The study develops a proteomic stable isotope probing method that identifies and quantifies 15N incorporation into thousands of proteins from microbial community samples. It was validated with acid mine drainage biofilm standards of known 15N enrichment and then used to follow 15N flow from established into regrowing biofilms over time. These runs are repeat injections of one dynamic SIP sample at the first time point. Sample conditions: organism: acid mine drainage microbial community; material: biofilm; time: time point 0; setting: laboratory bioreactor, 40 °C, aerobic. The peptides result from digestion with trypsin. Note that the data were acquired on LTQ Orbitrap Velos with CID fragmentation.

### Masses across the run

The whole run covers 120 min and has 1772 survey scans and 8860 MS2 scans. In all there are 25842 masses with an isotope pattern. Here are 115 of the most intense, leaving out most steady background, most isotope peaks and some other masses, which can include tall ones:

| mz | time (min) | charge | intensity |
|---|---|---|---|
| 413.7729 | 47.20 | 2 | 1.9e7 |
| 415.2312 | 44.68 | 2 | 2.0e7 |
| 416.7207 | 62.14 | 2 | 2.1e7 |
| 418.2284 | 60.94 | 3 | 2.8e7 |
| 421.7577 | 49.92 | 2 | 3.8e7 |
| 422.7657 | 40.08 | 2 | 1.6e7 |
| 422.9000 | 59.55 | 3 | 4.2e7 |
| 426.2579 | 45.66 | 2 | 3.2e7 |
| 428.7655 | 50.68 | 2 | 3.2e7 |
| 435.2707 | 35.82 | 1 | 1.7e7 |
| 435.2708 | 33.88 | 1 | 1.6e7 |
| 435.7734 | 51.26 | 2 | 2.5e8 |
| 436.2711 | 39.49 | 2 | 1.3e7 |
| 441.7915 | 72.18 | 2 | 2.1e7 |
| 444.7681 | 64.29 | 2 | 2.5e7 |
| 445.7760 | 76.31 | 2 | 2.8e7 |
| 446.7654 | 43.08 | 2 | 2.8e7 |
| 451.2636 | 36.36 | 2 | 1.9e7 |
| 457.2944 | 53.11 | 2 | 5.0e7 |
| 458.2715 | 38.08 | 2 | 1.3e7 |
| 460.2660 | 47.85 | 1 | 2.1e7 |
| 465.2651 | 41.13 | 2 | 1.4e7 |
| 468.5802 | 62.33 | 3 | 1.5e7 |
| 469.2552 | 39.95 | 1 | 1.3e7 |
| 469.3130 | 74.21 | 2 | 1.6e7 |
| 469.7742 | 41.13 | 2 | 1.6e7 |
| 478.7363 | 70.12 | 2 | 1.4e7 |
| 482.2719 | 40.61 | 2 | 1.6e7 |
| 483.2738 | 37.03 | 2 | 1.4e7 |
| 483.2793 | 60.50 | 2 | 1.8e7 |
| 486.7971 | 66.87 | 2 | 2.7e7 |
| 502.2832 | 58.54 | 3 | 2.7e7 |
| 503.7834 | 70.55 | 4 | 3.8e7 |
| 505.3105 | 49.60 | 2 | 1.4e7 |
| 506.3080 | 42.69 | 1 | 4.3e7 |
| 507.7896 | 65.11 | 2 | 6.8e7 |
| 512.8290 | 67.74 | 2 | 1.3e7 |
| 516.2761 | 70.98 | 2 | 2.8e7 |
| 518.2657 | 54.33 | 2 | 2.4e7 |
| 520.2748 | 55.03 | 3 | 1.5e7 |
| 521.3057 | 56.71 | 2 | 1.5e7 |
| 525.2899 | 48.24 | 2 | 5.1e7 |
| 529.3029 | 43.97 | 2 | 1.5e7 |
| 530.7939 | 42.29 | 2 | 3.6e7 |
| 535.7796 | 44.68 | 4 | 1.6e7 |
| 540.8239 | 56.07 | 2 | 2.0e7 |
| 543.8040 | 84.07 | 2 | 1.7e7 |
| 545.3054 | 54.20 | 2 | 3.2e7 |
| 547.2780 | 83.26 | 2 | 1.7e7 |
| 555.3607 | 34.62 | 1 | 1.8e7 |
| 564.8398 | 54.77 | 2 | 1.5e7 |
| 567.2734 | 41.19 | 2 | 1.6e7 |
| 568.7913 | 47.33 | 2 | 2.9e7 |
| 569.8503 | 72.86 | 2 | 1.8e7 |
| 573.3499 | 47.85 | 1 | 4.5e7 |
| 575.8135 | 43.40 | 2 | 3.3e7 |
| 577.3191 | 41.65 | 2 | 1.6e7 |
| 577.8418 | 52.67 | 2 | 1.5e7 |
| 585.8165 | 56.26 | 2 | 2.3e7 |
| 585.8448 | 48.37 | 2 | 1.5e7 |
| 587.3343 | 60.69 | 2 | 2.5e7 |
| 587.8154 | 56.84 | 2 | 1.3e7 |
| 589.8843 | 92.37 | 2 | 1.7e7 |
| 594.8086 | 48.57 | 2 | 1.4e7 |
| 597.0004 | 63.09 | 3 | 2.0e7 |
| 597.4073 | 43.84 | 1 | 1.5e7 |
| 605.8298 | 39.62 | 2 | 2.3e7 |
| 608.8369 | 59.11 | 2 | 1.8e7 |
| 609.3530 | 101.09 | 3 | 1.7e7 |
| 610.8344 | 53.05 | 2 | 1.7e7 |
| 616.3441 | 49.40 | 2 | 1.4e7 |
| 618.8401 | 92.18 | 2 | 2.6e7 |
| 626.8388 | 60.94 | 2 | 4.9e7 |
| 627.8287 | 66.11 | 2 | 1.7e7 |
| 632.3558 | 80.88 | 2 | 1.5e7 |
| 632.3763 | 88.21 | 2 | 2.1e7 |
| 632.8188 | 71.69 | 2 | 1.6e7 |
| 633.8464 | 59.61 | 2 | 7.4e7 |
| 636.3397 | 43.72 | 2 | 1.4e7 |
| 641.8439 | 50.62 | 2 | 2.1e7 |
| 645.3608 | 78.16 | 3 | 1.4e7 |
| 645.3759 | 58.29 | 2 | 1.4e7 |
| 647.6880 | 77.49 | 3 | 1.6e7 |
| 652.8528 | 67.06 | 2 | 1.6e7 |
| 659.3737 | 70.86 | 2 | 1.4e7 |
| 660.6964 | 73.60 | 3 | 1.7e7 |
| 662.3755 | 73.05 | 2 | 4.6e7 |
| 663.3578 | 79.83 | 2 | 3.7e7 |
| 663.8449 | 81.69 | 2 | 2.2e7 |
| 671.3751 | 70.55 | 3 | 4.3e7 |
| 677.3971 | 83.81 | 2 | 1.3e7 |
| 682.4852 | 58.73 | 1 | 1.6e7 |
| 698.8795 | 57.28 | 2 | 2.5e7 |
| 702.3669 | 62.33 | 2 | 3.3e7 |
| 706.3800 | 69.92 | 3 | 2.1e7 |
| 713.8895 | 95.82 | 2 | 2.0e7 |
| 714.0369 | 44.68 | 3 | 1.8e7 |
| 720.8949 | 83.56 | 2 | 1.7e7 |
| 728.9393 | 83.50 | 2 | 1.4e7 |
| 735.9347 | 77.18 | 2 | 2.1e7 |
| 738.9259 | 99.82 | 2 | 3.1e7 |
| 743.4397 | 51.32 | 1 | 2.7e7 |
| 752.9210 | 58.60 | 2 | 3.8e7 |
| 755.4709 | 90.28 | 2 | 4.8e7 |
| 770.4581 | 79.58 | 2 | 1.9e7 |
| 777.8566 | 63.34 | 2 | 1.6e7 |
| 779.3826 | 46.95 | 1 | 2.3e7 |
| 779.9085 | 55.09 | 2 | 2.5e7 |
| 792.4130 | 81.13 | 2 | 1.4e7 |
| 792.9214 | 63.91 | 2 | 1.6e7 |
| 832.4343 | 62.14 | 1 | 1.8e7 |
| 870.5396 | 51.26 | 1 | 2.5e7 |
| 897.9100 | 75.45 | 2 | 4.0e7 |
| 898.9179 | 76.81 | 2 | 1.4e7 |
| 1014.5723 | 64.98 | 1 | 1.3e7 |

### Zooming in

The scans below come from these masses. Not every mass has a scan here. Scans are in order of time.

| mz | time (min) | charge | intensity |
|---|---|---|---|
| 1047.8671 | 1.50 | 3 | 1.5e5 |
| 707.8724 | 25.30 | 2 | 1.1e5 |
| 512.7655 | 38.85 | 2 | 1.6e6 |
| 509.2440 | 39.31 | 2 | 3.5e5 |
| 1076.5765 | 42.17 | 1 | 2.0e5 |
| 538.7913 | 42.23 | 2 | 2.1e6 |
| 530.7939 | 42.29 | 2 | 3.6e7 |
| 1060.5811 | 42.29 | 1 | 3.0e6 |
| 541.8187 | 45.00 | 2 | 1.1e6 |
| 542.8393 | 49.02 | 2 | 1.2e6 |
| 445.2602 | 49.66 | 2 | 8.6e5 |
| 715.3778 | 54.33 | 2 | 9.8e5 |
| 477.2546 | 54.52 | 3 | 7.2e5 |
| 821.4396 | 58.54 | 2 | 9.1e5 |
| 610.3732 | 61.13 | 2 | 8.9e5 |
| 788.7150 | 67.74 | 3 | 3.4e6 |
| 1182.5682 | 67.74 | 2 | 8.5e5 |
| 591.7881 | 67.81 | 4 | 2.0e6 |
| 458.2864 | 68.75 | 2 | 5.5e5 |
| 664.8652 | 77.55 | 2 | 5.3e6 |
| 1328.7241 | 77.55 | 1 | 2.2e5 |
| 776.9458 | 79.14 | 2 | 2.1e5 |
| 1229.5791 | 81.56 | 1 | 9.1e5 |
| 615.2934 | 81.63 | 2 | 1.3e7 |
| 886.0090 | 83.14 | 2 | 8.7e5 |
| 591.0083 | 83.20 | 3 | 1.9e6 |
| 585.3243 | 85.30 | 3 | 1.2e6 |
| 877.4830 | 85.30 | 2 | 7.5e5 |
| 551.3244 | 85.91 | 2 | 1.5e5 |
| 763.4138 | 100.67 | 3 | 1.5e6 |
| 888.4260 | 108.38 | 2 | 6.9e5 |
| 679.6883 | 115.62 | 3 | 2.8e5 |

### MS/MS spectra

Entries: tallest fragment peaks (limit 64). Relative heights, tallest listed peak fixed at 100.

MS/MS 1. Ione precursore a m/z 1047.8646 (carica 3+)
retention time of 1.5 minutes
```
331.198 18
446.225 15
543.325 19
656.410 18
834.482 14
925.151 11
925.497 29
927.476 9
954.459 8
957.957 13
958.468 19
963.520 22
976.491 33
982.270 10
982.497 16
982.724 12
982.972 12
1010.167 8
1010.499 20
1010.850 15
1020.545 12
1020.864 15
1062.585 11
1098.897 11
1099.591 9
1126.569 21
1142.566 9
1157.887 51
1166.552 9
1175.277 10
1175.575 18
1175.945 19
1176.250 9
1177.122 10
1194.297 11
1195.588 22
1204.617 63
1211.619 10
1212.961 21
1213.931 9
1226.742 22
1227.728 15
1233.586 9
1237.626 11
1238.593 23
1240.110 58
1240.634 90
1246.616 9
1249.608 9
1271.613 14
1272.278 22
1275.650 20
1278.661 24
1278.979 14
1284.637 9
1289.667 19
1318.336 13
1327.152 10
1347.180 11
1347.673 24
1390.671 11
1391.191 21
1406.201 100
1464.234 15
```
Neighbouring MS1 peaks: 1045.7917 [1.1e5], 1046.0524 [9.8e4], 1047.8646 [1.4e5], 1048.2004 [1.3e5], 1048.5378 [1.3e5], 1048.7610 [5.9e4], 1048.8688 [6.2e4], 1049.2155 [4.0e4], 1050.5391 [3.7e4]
Explained peaks: 331.198: y3 | 446.225: y4 | 963.520: y8 | 976.491: y26³⁺ | 1010.167: y27³⁺ | 1010.499: y27³⁺+i | 1062.585: y9 | 1126.569: y19²⁺ | 1204.617: y21²⁺ | 1284.637: b23²⁺ | 1289.667: y23²⁺ | 1347.180: y24²⁺ | 1347.673: y24²⁺+i | 1406.201: b25²⁺ | 1464.234: y26²⁺
Interpretation: ITFSDVAGVDEAKEEVFEIVEFLKDPSK (confidence 90%)

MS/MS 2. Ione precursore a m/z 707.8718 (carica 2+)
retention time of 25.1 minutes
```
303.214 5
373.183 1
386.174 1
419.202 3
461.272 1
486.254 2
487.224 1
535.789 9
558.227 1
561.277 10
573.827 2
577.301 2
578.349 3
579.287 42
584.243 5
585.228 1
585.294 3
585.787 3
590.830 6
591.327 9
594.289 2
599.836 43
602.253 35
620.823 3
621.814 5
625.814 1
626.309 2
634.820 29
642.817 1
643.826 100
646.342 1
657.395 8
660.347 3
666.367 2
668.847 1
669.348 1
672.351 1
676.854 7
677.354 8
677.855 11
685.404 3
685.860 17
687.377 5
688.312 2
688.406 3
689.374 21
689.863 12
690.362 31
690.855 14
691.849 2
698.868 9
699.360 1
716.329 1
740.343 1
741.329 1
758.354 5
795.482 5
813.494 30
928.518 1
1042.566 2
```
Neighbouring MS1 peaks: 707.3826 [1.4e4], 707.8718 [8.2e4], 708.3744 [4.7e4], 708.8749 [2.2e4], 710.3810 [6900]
Explained peaks: 373.183: b3 | 419.202: b7-H2O²⁺ | 461.272: y4 | 487.224: b4 | 584.243: b5-H2O | 585.228: b5-NH3 | 590.830: y10-H2O²⁺ | 591.327: y10-NH3²⁺ | 599.836: y10²⁺ | 602.253: b5 | 625.814: b11-H2O²⁺ | 626.309: b11-NH3²⁺ | 634.820: b11²⁺ | 657.395: y6 | 698.868: prec-H2O²⁺ | 699.360: prec-NH3²⁺ | 740.343: b6-H2O | 741.329: b6-NH3 | 758.354: b6 | 795.482: y7-H2O | 813.494: y7 | 928.518: y8 | 1042.566: y9
Interpretation: TDRNDRPVSQVK (confidence 99%)

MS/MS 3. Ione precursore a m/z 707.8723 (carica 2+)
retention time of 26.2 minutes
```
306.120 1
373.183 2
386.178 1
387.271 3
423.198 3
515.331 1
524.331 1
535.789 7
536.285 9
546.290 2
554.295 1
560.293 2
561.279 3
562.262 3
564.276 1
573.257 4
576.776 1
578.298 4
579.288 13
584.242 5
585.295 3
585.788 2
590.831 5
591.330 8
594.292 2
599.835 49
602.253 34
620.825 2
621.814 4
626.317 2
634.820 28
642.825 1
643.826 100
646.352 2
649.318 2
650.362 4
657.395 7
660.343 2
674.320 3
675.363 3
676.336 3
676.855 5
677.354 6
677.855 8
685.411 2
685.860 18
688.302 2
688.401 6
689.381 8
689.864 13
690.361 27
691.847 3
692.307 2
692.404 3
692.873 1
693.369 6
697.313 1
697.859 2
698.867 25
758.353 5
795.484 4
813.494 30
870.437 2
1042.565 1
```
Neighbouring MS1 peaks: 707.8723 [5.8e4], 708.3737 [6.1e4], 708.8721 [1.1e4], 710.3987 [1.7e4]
Same precursor as scan 2. Shared peaks include that scan's b3, b5, b6, b11²⁺, y6, y7, y9 and y10²⁺.
Explained peaks: 373.183: b3 | 386.178: internal DRN | 576.776: b10-NH3²⁺ | 584.242: b5-H2O | 590.831: y10-H2O²⁺ | 599.835: y10²⁺ | 602.253: b5 | 634.820: b11²⁺ | 657.395: y6 | 698.867: prec-H2O²⁺ | 758.353: b6 | 795.484: y7-H2O | 813.494: y7 | 1042.565: y9
Interpretation: TDRNDRPVSQVK (confidence 90%)

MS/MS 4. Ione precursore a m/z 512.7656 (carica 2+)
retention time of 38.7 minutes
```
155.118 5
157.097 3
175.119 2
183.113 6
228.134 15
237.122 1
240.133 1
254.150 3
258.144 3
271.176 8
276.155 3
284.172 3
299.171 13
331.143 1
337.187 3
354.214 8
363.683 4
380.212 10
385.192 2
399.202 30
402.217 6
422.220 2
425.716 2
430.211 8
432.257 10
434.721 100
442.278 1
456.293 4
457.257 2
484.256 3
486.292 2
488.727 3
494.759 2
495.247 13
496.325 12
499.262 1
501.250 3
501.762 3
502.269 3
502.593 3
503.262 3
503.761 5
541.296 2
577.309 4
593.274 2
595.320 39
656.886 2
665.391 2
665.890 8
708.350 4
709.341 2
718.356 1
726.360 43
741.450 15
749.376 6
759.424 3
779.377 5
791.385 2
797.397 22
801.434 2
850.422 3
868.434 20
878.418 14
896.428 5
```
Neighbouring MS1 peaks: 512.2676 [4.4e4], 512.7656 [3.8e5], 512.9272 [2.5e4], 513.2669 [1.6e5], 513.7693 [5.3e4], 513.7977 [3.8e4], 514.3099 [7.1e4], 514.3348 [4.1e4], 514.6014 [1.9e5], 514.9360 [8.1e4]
Explained peaks: 157.097: b2 | 228.134: b3 | 258.144: y2-H2O | 271.176: a4 | 276.155: y2 | 299.171: b4 | 363.683: y5²⁺ | 399.202: y6²⁺ | 402.217: a5 | 425.716: y7-H2O²⁺ | 430.211: b5 | 432.257: y3 | 434.721: y7²⁺ | 484.256: y8²⁺ | 503.761: prec-H2O²⁺ | 577.309: y4-H2O | 593.274: b6 | 595.320: y4 | 708.350: y5-H2O | 726.360: y5 | 749.376: b7 | 797.397: y6 | 850.422: y7-H2O | 868.434: y7 | 878.418: b8
Interpretation: GVAAMYREK (confidence 99%)

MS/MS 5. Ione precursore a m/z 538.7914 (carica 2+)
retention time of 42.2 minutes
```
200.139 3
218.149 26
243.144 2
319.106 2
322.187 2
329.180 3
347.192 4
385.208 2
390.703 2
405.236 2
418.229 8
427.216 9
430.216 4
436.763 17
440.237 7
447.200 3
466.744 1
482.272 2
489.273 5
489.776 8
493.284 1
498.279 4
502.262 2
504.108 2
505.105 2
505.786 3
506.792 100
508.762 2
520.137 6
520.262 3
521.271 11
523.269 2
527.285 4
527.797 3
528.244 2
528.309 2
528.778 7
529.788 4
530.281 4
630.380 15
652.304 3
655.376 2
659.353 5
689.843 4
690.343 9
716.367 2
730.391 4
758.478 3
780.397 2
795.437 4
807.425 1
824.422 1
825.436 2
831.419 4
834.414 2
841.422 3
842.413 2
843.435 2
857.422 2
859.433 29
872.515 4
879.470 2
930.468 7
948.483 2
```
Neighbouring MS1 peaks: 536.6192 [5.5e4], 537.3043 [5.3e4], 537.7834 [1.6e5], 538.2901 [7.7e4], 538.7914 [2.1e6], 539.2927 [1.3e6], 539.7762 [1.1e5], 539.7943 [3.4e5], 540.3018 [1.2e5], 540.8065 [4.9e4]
Explained peaks: 200.139: y2-H2O | 218.149: y2 | 319.106: b3 | 329.180: y3-H2O | 347.192: y3 | 385.208: internal LAEA | 418.229: y4 | 430.216: b8²⁺ | 436.763: y8²⁺ | 447.200: b4 | 482.272: b5-CH4SO | 506.792: prec-CH4SO²⁺ | 529.788: prec-H2O²⁺ | 530.281: prec-NH3²⁺ | 630.380: y6 | 659.353: b6 | 730.391: b7 | 758.478: y7 | 795.437: b8-CH4SO | 841.422: b8-H2O | 842.413: b8-NH3 | 859.433: b8 | 872.515: y8 | 930.468: b9
Interpretation: GM(+15.99)NKVLAEAK (confidence 99%)

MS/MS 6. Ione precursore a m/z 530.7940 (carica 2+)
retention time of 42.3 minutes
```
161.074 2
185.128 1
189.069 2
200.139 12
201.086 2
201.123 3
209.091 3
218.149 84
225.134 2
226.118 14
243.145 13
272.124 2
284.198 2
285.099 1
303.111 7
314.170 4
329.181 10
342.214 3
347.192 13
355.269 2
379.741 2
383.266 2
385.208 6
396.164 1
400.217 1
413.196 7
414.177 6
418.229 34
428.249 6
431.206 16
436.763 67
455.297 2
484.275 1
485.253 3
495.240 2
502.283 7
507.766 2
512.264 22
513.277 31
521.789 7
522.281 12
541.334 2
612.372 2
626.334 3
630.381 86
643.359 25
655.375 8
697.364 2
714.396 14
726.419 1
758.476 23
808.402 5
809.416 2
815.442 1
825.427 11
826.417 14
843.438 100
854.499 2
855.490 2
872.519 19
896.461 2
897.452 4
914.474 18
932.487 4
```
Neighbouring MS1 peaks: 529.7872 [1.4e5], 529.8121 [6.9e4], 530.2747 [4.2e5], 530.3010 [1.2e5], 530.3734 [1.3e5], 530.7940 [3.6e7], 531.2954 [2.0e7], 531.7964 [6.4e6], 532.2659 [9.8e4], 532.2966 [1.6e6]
Relative to scan 5, this peptide measures about 15.99 Da lighter. Shared peaks include scan 5's y2, y3, y4, y6, y7, y8 and y8²⁺. Shifted by that mass: scan 5's b3 to 303.111, b4 to 431.206, b6 to 643.359, b7 to 714.396, b8 to 843.438.
Explained peaks: 161.074: a2 | 185.128: internal LA | 189.069: b2 | 200.139: y2-H2O | 201.086: internal AE | 201.123: y2-NH3 | 218.149: y2 | 243.145: internal NK | 272.124: internal AEA | 284.198: internal VLA | 285.099: b3-H2O | 303.111: b3 | 314.170: internal LAE | 329.181: y3-H2O | 342.214: internal NKV | 347.192: y3 | 379.741: y7²⁺ | 385.208: internal LAEA | 400.217: y4-H2O | 413.196: b4-H2O | 414.177: b4-NH3 | 418.229: y4 | 428.249: y8-NH3²⁺ | 431.206: b4 | 436.763: y8²⁺ | 455.297: internal NKVL | 502.283: y9²⁺ | 512.264: b5-H2O | 521.789: prec-H2O²⁺ | 522.281: prec-NH3²⁺ | 612.372: y6-H2O | 626.334: b6-NH3 | 630.381: y6 | 643.359: b6 | 697.364: b7-NH3 | 714.396: b7 | 758.476: y7 | 815.442: a8 | 825.427: b8-H2O | 826.417: b8-NH3 | 843.438: b8 | 855.490: y8-NH3 | 872.519: y8 | 896.461: b9-H2O | 897.452: b9-NH3 | 914.474: b9
Interpretation: GMNKVLAEAK (confidence 99%)

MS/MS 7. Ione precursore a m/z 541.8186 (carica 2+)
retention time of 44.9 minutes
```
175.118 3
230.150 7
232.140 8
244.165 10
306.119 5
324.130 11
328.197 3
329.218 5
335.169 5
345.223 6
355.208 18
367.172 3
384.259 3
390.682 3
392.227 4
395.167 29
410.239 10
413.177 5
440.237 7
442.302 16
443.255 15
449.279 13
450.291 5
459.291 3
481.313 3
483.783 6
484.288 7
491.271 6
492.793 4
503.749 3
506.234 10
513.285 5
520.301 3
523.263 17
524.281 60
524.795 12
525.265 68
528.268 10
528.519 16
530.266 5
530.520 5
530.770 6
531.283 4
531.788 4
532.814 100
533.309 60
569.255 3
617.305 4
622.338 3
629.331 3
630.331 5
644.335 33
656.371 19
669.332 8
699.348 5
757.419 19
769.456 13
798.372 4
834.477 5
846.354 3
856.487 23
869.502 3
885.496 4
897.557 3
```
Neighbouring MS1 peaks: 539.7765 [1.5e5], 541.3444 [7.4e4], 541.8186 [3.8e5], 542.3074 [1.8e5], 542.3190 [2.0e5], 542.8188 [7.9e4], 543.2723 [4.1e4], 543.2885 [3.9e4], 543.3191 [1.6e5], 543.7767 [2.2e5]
Explained peaks: 175.118: y1 | 232.140: y2 | 328.197: y3-NH3 | 345.223: y3 | 410.239: b4-NH3 | 449.279: y8²⁺ | 524.281: b5-H2O | 525.265: b5-NH3 | 532.814: prec-H2O²⁺ | 533.309: prec-NH3²⁺ | 656.371: y6 | 769.456: y7 | 834.477: b8-NH3 | 897.557: y8
Interpretation: QGKLDPVIGR (confidence 80%)

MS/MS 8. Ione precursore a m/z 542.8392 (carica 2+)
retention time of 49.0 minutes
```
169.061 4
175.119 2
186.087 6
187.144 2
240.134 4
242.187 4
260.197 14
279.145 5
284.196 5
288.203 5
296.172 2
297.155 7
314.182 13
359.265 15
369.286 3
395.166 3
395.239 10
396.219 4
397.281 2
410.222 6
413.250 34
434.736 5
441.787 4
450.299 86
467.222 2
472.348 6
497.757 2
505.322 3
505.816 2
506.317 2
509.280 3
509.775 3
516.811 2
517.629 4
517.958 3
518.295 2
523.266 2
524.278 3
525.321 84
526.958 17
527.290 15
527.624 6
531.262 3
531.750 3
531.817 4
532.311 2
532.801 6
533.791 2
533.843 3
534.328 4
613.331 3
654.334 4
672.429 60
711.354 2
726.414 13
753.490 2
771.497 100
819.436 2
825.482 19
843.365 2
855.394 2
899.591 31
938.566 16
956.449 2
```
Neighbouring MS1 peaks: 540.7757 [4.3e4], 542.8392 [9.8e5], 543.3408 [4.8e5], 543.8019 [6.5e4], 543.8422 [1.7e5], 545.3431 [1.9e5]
Explained peaks: 169.061: b2-NH3 | 186.087: b2 | 242.187: y2-H2O | 260.197: y2 | 284.196: internal AIV | 296.172: b3-H2O | 297.155: b3-NH3 | 314.182: b3 | 359.265: y3 | 395.239: b4-H2O | 397.281: internal AIVL | 413.250: b4 | 441.787: y8-NH3²⁺ | 450.299: y8²⁺ | 472.348: y4 | 505.322: y9-H2O²⁺ | 505.816: y9-NH3²⁺ | 506.317: y9-NH3²⁺+i | 524.278: b5-H2O | 534.328: prec-NH3²⁺ | 613.331: b6 | 672.429: y6 | 726.414: b7 | 753.490: y7-H2O | 771.497: y7 | 825.482: b8 | 899.591: y8 | 938.566: b9
Interpretation: GQKVEAIVLK (confidence 95%)

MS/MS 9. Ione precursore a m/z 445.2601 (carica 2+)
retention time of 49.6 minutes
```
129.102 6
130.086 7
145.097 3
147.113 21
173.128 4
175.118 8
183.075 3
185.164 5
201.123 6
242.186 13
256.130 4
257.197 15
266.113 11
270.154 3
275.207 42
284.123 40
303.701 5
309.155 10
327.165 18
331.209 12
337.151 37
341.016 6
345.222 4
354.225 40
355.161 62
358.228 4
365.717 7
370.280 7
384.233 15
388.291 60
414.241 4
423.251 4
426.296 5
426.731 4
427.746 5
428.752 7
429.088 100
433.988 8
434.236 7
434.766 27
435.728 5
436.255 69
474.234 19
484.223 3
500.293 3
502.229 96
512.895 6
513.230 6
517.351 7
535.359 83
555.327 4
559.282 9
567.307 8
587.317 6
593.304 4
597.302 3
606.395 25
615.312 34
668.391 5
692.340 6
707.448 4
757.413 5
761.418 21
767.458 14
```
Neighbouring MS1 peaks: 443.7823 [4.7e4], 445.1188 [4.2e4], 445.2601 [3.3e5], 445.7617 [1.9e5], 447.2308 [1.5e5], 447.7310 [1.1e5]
Explained peaks: 129.102: y1-H2O | 130.086: y1-NH3 | 147.113: y1 | 183.075: b2 | 242.186: internal IK | 256.130: a3 | 257.197: y2-H2O | 266.113: b3-H2O | 275.207: y2 | 284.123: b3 | 303.701: y5²⁺ | 327.165: a4 | 337.151: b4-H2O | 345.222: y6-H2O²⁺ | 354.225: y6²⁺ | 355.161: b4 | 370.280: y3-H2O | 388.291: y3 | 436.255: prec-H2O²⁺ | 474.234: a5 | 484.223: b5-H2O | 502.229: b5 | 517.351: y4-H2O | 535.359: y4 | 587.317: a6 | 597.302: b6-H2O | 606.395: y5 | 615.312: b6 | 707.448: y6
Interpretation: (-17.03)-QATAFIKK (confidence 99%)

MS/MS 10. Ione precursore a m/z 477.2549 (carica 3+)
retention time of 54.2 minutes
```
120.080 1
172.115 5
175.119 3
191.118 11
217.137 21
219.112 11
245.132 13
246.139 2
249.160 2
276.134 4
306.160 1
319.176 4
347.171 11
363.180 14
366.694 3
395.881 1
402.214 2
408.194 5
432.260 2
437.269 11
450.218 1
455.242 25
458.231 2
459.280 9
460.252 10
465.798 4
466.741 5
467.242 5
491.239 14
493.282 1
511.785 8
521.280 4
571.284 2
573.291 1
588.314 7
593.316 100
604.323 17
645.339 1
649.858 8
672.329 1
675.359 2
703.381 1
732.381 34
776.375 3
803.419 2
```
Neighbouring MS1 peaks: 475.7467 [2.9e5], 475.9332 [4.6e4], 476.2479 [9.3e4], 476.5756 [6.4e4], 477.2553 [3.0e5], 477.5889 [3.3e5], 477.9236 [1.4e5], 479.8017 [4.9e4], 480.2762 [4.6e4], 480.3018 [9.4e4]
Explained peaks: 175.119: y1 | 217.137: a2 | 245.132: b2 | 395.881: y10³⁺ | 408.194: b3 | 455.242: y8²⁺ | 493.282: a4 | 511.785: y9²⁺ | 521.280: b4 | 593.316: y10²⁺ | 649.858: y11²⁺
Interpretation: MIYIPPPDKEAR (confidence 90%)

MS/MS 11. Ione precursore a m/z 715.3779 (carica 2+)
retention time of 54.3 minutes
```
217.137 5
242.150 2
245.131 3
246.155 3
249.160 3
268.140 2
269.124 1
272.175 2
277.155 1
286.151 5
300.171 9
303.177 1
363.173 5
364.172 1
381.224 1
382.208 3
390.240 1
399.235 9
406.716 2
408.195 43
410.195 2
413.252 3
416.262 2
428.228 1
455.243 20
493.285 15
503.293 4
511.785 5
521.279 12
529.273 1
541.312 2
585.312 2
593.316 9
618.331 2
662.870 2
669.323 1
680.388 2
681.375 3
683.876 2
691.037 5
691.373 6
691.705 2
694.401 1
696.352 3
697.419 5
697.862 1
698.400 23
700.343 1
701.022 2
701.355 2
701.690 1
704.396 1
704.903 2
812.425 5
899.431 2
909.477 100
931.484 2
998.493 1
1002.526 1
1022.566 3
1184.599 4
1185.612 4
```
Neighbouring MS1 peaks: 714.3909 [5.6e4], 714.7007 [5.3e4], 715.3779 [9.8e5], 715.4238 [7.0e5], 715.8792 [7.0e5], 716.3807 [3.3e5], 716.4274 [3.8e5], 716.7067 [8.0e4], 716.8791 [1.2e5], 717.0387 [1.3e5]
Same neutral mass as scan 10, at another charge and at about the same time. Shared peaks include scan 10's b2, b3, b4, y8²⁺, y9²⁺ and y10²⁺.
Explained peaks: 217.137: a2 | 245.131: b2 | 246.155: y2 | 249.160: internal IY-CO | 277.155: internal IY | 390.240: internal IYI | 406.716: y7²⁺ | 408.195: b3 | 455.243: y8²⁺ | 493.285: a4 | 503.293: y4 | 511.785: y9²⁺ | 521.279: b4 | 593.316: y10²⁺ | 618.331: b5 | 909.477: y8 | 1022.566: y9 | 1184.599: b10 | 1185.612: b10+i
Interpretation: MIYIPPPDKEAR (confidence 99%)

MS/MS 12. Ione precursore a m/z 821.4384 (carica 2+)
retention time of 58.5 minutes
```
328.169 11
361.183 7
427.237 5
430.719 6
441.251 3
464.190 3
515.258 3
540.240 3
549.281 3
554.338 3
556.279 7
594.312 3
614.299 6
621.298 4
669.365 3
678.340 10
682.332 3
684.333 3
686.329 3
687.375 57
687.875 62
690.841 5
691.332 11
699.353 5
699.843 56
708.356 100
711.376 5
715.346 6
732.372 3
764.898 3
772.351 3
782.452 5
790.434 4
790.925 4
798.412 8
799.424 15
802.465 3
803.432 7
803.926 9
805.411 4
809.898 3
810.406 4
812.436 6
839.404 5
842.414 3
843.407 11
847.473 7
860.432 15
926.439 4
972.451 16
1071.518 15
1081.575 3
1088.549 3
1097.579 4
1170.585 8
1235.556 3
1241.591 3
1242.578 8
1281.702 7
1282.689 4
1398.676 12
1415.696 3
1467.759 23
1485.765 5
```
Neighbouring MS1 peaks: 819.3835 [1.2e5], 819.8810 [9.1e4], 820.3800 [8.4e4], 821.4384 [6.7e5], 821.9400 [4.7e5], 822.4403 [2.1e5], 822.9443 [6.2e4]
Explained peaks: 328.169: internal PMV | 361.183: y3 | 427.237: internal PMVV | 430.719: y7²⁺ | 441.251: internal IPMV | 554.338: b5 | 556.279: internal PMVVE | 594.312: y10²⁺ | 614.299: y5-NH3 | 699.353: y12-H2O²⁺ | 699.843: y12-NH3²⁺ | 708.356: y12²⁺ | 715.346: y6-NH3 | 732.372: y6 | 764.898: y13²⁺ | 782.452: b7 | 812.436: prec-H2O²⁺ | 842.414: y7-H2O | 843.407: y7-NH3 | 860.432: y7 | 972.451: y8-NH3 | 1071.518: y9-NH3 | 1088.549: y9 | 1170.585: y10-NH3 | 1281.702: b11 | 1398.676: y12-NH3 | 1415.696: y12 | 1467.759: b13
Interpretation: LIPMVVEQTNRGER (confidence 99%)

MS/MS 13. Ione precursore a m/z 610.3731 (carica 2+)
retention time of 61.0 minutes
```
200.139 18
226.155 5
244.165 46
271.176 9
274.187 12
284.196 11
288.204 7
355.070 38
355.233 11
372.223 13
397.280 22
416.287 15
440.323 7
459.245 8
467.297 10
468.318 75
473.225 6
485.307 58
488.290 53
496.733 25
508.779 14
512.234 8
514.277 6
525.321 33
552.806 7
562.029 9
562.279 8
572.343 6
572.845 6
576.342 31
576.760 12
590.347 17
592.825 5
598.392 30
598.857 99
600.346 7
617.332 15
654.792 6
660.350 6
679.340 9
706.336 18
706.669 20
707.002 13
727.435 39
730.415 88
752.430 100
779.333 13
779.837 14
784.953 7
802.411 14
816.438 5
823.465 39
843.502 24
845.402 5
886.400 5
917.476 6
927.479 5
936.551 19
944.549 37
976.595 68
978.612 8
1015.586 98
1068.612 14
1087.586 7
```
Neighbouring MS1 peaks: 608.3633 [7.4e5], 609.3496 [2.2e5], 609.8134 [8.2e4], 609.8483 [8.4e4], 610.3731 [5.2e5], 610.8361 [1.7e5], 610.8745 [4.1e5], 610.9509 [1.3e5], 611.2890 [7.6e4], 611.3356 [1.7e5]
Explained peaks: 226.155: y2-H2O | 244.165: y2 | 284.196: b3 | 397.280: b4 | 440.323: a5 | 468.318: b5 | 525.321: y10²⁺ | 752.430: y7 | 823.465: y8 | 936.551: y9
Interpretation: AVIIAPNPSIPK (confidence 90%)

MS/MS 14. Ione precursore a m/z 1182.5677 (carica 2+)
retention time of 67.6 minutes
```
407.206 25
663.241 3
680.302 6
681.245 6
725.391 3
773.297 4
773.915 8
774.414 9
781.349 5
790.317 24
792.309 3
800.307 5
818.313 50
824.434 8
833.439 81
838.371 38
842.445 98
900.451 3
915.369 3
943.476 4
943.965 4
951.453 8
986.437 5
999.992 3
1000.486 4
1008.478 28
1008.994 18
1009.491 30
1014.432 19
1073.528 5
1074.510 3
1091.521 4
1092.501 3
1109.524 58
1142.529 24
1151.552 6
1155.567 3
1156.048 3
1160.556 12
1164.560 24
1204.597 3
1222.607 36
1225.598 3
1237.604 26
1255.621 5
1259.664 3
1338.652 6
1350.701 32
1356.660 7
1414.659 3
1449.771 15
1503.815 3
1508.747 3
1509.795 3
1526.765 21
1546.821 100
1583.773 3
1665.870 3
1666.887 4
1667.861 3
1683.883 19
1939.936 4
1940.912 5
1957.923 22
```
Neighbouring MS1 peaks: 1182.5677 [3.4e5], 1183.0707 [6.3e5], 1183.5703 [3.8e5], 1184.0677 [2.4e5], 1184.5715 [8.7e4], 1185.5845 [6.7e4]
Explained peaks: 407.206: y3 | 663.241: b6-H2O | 680.302: y6 | 725.391: y14²⁺ | 773.915: y15²⁺ | 774.414: y15²⁺+i | 781.349: y7 | 790.317: a7 | 800.307: b7-H2O | 818.313: b7 | 833.439: y16-H2O²⁺ | 838.371: y8 | 842.445: y16²⁺ | 915.369: b8 | 943.476: y18²⁺ | 951.453: y9 | 986.437: a9 | 999.992: y19-H2O²⁺ | 1000.486: y19-NH3²⁺ | 1008.478: y10 | 1008.994: y19²⁺ | 1009.491: y19²⁺+i | 1014.432: b9 | 1091.521: y11-H2O | 1092.501: y11-NH3 | 1109.524: y11 | 1142.529: b10 | 1204.597: y12-H2O | 1222.607: y12 | 1237.604: b11-H2O | 1255.621: b11 | 1338.652: b12-H2O | 1350.701: y13 | 1356.660: b12 | 1449.771: y14 | 1508.747: b14-H2O | 1526.765: b14 | 1546.821: y15 | 1583.773: b15 | 1665.870: y16-H2O | 1666.887: y16-H2O+i | 1683.883: y16 | 1939.936: b19-H2O | 1940.912: b19-NH3 | 1957.923: b19
Interpretation: AFEMSDHPVKITGIGTGTDTMR (confidence 99%)

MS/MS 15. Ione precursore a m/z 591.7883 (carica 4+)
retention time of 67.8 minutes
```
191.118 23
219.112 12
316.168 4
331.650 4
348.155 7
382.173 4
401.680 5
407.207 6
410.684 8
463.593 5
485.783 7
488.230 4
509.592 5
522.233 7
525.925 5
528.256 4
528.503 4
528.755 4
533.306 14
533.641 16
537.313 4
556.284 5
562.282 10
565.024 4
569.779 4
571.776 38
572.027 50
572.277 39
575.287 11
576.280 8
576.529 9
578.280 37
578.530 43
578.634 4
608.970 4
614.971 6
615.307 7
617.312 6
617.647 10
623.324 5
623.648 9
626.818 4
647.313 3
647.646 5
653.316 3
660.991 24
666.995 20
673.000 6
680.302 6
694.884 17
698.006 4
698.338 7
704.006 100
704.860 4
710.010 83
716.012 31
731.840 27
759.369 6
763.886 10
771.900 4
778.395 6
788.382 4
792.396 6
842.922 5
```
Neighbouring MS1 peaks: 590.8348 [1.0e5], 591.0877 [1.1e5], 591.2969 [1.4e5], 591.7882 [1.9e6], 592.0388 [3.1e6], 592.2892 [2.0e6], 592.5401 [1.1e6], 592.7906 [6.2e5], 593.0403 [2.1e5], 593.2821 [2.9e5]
Explained peaks: 191.118: a2 | 219.112: b2 | 331.650: y6-H2O²⁺ | 348.155: b3 | 382.173: y7-H2O²⁺ | 407.207: y3 | 410.684: y8-H2O²⁺ | 509.592: b14³⁺ | 522.233: y4 | 562.282: b16³⁺ | 614.971: b18³⁺ | 615.307: b18³⁺+i | 653.316: b19³⁺ | 673.000: y19³⁺ | 680.302: y6 | 698.338: b13-H2O²⁺ | 716.012: y20³⁺ | 763.886: b14²⁺ | 792.396: b15²⁺ | 842.922: b16²⁺
Interpretation: AFEMSDHPVKITGIGTGTDTMR (confidence 90%)

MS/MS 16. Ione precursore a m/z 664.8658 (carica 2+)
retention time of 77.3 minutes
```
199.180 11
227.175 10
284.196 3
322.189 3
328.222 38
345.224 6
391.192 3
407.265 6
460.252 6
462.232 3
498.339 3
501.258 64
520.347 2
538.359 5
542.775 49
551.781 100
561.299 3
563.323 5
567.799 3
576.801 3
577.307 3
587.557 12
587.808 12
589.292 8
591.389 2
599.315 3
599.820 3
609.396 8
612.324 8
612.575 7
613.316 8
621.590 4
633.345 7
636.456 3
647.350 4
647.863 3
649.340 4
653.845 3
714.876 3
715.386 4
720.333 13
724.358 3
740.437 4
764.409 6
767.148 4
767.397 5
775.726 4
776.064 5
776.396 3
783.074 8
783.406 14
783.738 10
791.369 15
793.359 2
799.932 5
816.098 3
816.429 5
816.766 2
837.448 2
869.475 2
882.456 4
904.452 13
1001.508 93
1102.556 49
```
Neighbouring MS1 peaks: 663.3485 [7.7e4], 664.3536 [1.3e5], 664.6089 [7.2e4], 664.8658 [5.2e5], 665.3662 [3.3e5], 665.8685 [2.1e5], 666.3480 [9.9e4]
Explained peaks: 199.180: a2 | 227.175: b2 | 328.222: b3 | 345.224: y3 | 407.265: b4-H2O | 460.252: y4 | 501.258: y9²⁺ | 520.347: b5-H2O | 538.359: b5 | 542.775: y10-H2O²⁺ | 551.781: y10²⁺ | 589.292: y5 | 591.389: b6-H2O | 599.315: y11-H2O²⁺ | 599.820: y11-H2O²⁺+i | 609.396: b6 | 720.333: y6 | 740.437: b7 | 791.369: y7 | 869.475: b8 | 904.452: y8 | 1001.508: y9 | 1102.556: y10
Interpretation: LITPIAMEDGLR (confidence 99%)

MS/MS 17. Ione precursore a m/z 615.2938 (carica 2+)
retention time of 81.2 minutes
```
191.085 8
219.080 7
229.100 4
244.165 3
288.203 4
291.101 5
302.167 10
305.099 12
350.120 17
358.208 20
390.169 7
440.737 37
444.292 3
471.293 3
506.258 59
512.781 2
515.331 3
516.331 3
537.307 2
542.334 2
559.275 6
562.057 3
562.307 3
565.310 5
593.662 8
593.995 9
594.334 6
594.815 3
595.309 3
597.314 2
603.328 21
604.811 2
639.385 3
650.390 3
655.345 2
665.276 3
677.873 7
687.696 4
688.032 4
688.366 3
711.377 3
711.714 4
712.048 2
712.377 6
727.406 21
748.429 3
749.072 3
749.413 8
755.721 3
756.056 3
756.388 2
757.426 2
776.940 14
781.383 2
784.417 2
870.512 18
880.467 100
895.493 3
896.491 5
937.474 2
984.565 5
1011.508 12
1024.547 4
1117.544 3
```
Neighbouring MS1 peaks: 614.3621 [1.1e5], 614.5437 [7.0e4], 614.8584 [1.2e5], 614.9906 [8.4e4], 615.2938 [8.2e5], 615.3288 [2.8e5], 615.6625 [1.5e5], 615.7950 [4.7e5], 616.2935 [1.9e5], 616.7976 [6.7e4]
Explained peaks: 191.085: a2 | 219.080: b2 | 229.100: internal MP | 288.203: y2 | 350.120: b3 | 440.737: y7²⁺ | 506.258: y8²⁺ | 565.310: y4 | 665.276: b6 | 712.377: y5 | 880.467: y7 | 1011.508: y8
Interpretation: SMMPAFNYLR (confidence 99%)

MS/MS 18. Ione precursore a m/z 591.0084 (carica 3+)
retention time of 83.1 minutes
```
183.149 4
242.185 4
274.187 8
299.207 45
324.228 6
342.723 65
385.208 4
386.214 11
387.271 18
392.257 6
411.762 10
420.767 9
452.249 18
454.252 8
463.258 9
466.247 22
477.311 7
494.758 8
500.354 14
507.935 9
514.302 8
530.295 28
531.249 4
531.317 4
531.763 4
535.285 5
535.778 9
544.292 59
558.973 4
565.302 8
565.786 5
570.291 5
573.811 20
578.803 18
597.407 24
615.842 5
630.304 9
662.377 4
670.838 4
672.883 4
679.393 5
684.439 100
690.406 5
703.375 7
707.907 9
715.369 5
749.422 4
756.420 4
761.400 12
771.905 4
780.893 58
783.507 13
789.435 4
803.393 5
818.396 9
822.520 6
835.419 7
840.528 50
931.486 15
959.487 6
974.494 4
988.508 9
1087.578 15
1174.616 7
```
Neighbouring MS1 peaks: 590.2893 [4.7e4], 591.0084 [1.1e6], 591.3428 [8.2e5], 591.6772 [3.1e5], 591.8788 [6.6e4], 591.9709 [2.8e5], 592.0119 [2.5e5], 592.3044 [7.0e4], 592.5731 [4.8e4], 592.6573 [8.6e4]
Explained peaks: 242.185: b2 | 274.187: y2 | 299.207: y5²⁺ | 324.228: internal PIL | 342.723: y6²⁺ | 385.208: internal DIGV | 387.271: y3 | 392.257: y7²⁺ | 411.762: y8-H2O²⁺ | 420.767: y8²⁺ | 466.247: b8²⁺ | 477.311: y9²⁺ | 494.758: b9²⁺ | 500.354: y4 | 535.285: b10-H2O²⁺ | 535.778: b10-NH3²⁺ | 544.292: b10²⁺ | 578.803: b11-H2O²⁺ | 597.407: y5 | 672.883: y12²⁺ | 684.439: y6 | 703.375: b6 | 749.422: b14²⁺ | 756.420: y14-H2O²⁺ | 783.507: y7 | 818.396: b7 | 822.520: y8-H2O | 840.528: y8 | 931.486: b8 | 988.508: b9 | 1087.578: b10 | 1174.616: b11
Interpretation: LKNAFEDIGVSPILVR (confidence 99%)

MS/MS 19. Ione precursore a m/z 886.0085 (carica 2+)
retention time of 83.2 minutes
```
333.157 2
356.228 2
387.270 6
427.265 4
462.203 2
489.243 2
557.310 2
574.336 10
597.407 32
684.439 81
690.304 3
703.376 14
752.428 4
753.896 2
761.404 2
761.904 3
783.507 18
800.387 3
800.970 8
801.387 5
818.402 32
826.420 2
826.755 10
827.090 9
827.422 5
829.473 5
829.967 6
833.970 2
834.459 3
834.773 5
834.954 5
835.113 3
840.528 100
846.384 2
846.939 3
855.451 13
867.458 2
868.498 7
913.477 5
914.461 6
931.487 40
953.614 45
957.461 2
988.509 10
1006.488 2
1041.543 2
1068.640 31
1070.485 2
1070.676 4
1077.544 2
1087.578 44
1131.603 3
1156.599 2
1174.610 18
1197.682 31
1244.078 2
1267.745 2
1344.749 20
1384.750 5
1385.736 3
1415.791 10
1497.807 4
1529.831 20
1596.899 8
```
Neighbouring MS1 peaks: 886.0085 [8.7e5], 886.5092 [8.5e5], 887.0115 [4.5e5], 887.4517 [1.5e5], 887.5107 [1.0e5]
Same neutral mass as scan 18, in a different charge state and at about the same time. Shared peaks include that scan's b9, b10, b11, y3, y5, y6, y7 and y8.
Explained peaks: 333.157: internal NAF | 356.228: b3 | 387.270: y3 | 427.265: b4 | 557.310: b5-NH3 | 574.336: b5 | 597.407: y5 | 684.439: y6 | 703.376: b6 | 783.507: y7 | 800.387: b7-H2O | 818.402: b7 | 829.473: y15²⁺ | 829.967: y15²⁺+i | 840.528: y8 | 913.477: b8-H2O | 914.461: b8-NH3 | 931.487: b8 | 953.614: y9 | 988.509: b9 | 1068.640: y10 | 1087.578: b10 | 1156.599: b11-H2O | 1174.610: b11 | 1197.682: y11 | 1344.749: y12 | 1384.750: b13 | 1415.791: y13 | 1529.831: y14 | 1596.899: b15
Interpretation: LKNAFEDIGVSPILVR (confidence 99%)

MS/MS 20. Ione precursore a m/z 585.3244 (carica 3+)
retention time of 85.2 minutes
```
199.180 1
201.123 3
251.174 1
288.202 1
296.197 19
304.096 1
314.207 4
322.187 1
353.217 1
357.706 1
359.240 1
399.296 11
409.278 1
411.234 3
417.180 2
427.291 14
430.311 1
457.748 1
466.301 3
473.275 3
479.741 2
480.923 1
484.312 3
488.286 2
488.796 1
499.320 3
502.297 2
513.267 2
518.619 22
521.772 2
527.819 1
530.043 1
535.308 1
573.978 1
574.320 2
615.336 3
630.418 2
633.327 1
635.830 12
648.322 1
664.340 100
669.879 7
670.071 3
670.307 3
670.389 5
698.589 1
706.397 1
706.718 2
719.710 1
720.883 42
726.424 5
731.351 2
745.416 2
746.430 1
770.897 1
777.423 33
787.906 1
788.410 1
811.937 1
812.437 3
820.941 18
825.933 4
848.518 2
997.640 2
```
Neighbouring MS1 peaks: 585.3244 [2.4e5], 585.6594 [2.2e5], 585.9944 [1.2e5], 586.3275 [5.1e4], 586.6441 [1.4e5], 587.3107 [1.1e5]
Explained peaks: 201.123: b2 | 296.197: b3-H2O | 314.207: b3 | 322.187: y2 | 357.706: y6²⁺ | 399.296: a4 | 409.278: b4-H2O | 427.291: b4 | 457.748: y8²⁺ | 466.301: b5-H2O | 480.923: y13³⁺ | 484.312: b5 | 513.267: y9-NH3²⁺ | 518.619: y14³⁺ | 521.772: y9²⁺ | 615.336: y5 | 635.830: y11²⁺ | 664.340: y12²⁺ | 720.883: y13²⁺ | 777.423: y14²⁺ | 811.937: y15-H2O²⁺ | 820.941: y15²⁺
Interpretation: ISLIGLDQAEVGHVFR (confidence 99%)

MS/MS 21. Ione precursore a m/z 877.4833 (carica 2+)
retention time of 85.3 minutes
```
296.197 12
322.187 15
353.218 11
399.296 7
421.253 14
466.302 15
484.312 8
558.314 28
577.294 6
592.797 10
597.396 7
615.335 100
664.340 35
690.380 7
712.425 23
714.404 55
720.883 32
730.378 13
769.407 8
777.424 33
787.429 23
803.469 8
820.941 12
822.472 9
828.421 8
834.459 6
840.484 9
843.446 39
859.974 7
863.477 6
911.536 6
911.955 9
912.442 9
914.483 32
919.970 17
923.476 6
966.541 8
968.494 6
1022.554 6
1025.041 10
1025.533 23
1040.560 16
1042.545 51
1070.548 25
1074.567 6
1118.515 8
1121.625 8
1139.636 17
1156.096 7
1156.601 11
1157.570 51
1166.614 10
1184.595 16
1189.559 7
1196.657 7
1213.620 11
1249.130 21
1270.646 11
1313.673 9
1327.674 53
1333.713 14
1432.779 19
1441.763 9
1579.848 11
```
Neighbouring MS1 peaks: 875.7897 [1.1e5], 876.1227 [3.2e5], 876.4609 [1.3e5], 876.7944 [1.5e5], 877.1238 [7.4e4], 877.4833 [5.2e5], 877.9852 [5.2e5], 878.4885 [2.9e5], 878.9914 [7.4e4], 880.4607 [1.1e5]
Same neutral mass as scan 20, in a different charge state and at about the same time. The peaks in common include that scan's b5, y2, y5, y12²⁺, y13²⁺, y14²⁺ and y15²⁺.
Explained peaks: 296.197: b3-H2O | 322.187: y2 | 421.253: y3 | 466.302: b5-H2O | 484.312: b5 | 558.314: y4 | 597.396: b6 | 615.335: y5 | 664.340: y12²⁺ | 712.425: b7 | 714.404: y6 | 720.883: y13²⁺ | 777.424: y14²⁺ | 820.941: y15²⁺ | 822.472: b8-H2O | 840.484: b8 | 843.446: y7 | 914.483: y8 | 1022.554: b10-H2O | 1040.560: b10 | 1042.545: y9 | 1121.625: b11-H2O | 1139.636: b11 | 1157.570: y10 | 1196.657: b12 | 1270.646: y11 | 1327.674: y12 | 1333.713: b13 | 1432.779: b14 | 1579.848: b15
Interpretation: ISLIGLDQAEVGHVFR (confidence 99%)

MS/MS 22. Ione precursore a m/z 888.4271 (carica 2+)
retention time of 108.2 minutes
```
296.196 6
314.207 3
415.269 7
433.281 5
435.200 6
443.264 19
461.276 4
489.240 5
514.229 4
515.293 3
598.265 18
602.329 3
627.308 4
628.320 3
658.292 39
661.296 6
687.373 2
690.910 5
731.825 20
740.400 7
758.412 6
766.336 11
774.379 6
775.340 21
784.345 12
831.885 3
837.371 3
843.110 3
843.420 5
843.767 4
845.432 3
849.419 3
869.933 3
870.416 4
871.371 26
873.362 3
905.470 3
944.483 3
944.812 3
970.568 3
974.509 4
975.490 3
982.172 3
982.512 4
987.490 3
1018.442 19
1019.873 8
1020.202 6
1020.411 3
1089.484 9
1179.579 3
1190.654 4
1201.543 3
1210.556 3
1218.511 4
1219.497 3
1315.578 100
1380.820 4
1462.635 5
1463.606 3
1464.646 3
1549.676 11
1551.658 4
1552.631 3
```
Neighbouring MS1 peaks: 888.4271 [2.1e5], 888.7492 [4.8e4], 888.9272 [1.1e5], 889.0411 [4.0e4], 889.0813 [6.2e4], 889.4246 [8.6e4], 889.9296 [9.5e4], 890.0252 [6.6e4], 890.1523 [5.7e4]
Explained peaks: 296.196: b3-H2O | 314.207: b3 | 433.281: a4 | 435.200: y3 | 443.264: b4-H2O | 461.276: b4 | 598.265: y4 | 658.292: y10²⁺ | 687.373: b6 | 731.825: y11²⁺ | 740.400: b7-H2O | 758.412: b7 | 766.336: y5-H2O | 775.340: y12²⁺ | 784.345: y5 | 831.885: y13²⁺ | 871.371: y6 | 905.470: b8 | 974.509: b9-H2O | 1018.442: y7 | 1089.484: y8 | 1218.511: y9 | 1315.578: y10 | 1462.635: y11 | 1549.676: y12
Interpretation: LLSFPEAFSWYMER (confidence 99%)

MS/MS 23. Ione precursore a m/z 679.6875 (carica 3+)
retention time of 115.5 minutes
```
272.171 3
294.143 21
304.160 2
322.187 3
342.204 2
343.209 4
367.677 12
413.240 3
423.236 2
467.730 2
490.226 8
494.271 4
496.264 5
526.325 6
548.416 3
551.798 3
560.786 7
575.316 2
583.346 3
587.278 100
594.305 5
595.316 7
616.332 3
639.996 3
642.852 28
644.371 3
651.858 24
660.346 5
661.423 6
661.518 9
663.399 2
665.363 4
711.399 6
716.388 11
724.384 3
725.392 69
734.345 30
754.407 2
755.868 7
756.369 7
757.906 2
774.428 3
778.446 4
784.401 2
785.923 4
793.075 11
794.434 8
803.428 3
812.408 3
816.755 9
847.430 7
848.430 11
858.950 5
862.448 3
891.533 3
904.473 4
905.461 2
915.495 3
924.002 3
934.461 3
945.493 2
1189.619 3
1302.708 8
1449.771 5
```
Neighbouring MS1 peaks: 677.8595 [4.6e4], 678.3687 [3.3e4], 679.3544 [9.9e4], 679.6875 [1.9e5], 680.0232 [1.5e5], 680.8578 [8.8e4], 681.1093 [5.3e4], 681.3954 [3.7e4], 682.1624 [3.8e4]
Explained peaks: 294.143: y5²⁺ | 304.160: y2 | 342.204: b3 | 367.677: y6²⁺ | 413.240: b4 | 467.730: y8²⁺ | 490.226: y4 | 526.325: b5 | 551.798: b9²⁺ | 587.278: y5 | 595.316: b10²⁺ | 642.852: b11-H2O²⁺ | 651.858: b11²⁺ | 716.388: b12-H2O²⁺ | 725.392: b12²⁺ | 734.345: y6 | 755.868: y12²⁺ | 756.369: y12²⁺+i | 812.408: y13²⁺ | 847.430: y7 | 848.430: y7+i | 904.473: y15²⁺ | 934.461: y8 | 1189.619: b10 | 1302.708: b11 | 1449.771: b12
Interpretation: DLIALFN(+0.98)KWSLFPGEER via the M+1 peak (confidence 90%)

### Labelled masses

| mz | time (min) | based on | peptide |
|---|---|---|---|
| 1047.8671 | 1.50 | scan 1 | ITFSDVAGVDEAKEEVFEIVEFLKDPSK |
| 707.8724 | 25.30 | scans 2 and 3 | TDRNDRPVSQVK |
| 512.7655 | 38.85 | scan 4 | GVAAMYREK |
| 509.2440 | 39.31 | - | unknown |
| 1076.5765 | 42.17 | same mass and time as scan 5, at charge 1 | GM(+15.99)NKVLAEAK |
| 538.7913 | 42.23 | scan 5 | GM(+15.99)NKVLAEAK |
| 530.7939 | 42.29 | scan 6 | GMNKVLAEAK |
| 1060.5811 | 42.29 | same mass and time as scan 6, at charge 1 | GMNKVLAEAK |
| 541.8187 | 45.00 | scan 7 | QGKLDPVIGR (uncertain) |
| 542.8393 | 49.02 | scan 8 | GQKVEAIVLK |
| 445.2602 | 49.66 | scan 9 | (-17.03)-QATAFIKK |
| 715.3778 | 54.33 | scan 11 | MIYIPPPDKEAR |
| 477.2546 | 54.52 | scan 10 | MIYIPPPDKEAR |
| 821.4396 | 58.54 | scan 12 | LIPMVVEQTNRGER |
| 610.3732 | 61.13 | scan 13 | AVIIAPNPSIPK |
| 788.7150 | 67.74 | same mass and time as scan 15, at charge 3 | AFEMSDHPVKITGIGTGTDTMR |
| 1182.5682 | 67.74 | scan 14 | AFEMSDHPVKITGIGTGTDTMR |
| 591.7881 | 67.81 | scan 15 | AFEMSDHPVKITGIGTGTDTMR |
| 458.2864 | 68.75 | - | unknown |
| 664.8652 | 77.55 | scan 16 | LITPIAMEDGLR |
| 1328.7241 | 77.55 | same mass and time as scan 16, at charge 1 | LITPIAMEDGLR |
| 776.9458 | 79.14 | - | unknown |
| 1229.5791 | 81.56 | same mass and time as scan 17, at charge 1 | SMMPAFNYLR |
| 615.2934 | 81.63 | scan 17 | SMMPAFNYLR |
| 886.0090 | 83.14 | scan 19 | LKNAFEDIGVSPILVR |
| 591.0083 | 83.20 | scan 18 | LKNAFEDIGVSPILVR |
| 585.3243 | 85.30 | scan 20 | ISLIGLDQAEVGHVFR |
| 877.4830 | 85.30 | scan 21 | ISLIGLDQAEVGHVFR |
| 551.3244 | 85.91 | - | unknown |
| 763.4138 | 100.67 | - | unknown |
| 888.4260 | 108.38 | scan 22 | LLSFPEAFSWYMER |
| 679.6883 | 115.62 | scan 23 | DLIALFN(+0.98)KWSLFPGEER via the M+1 peak |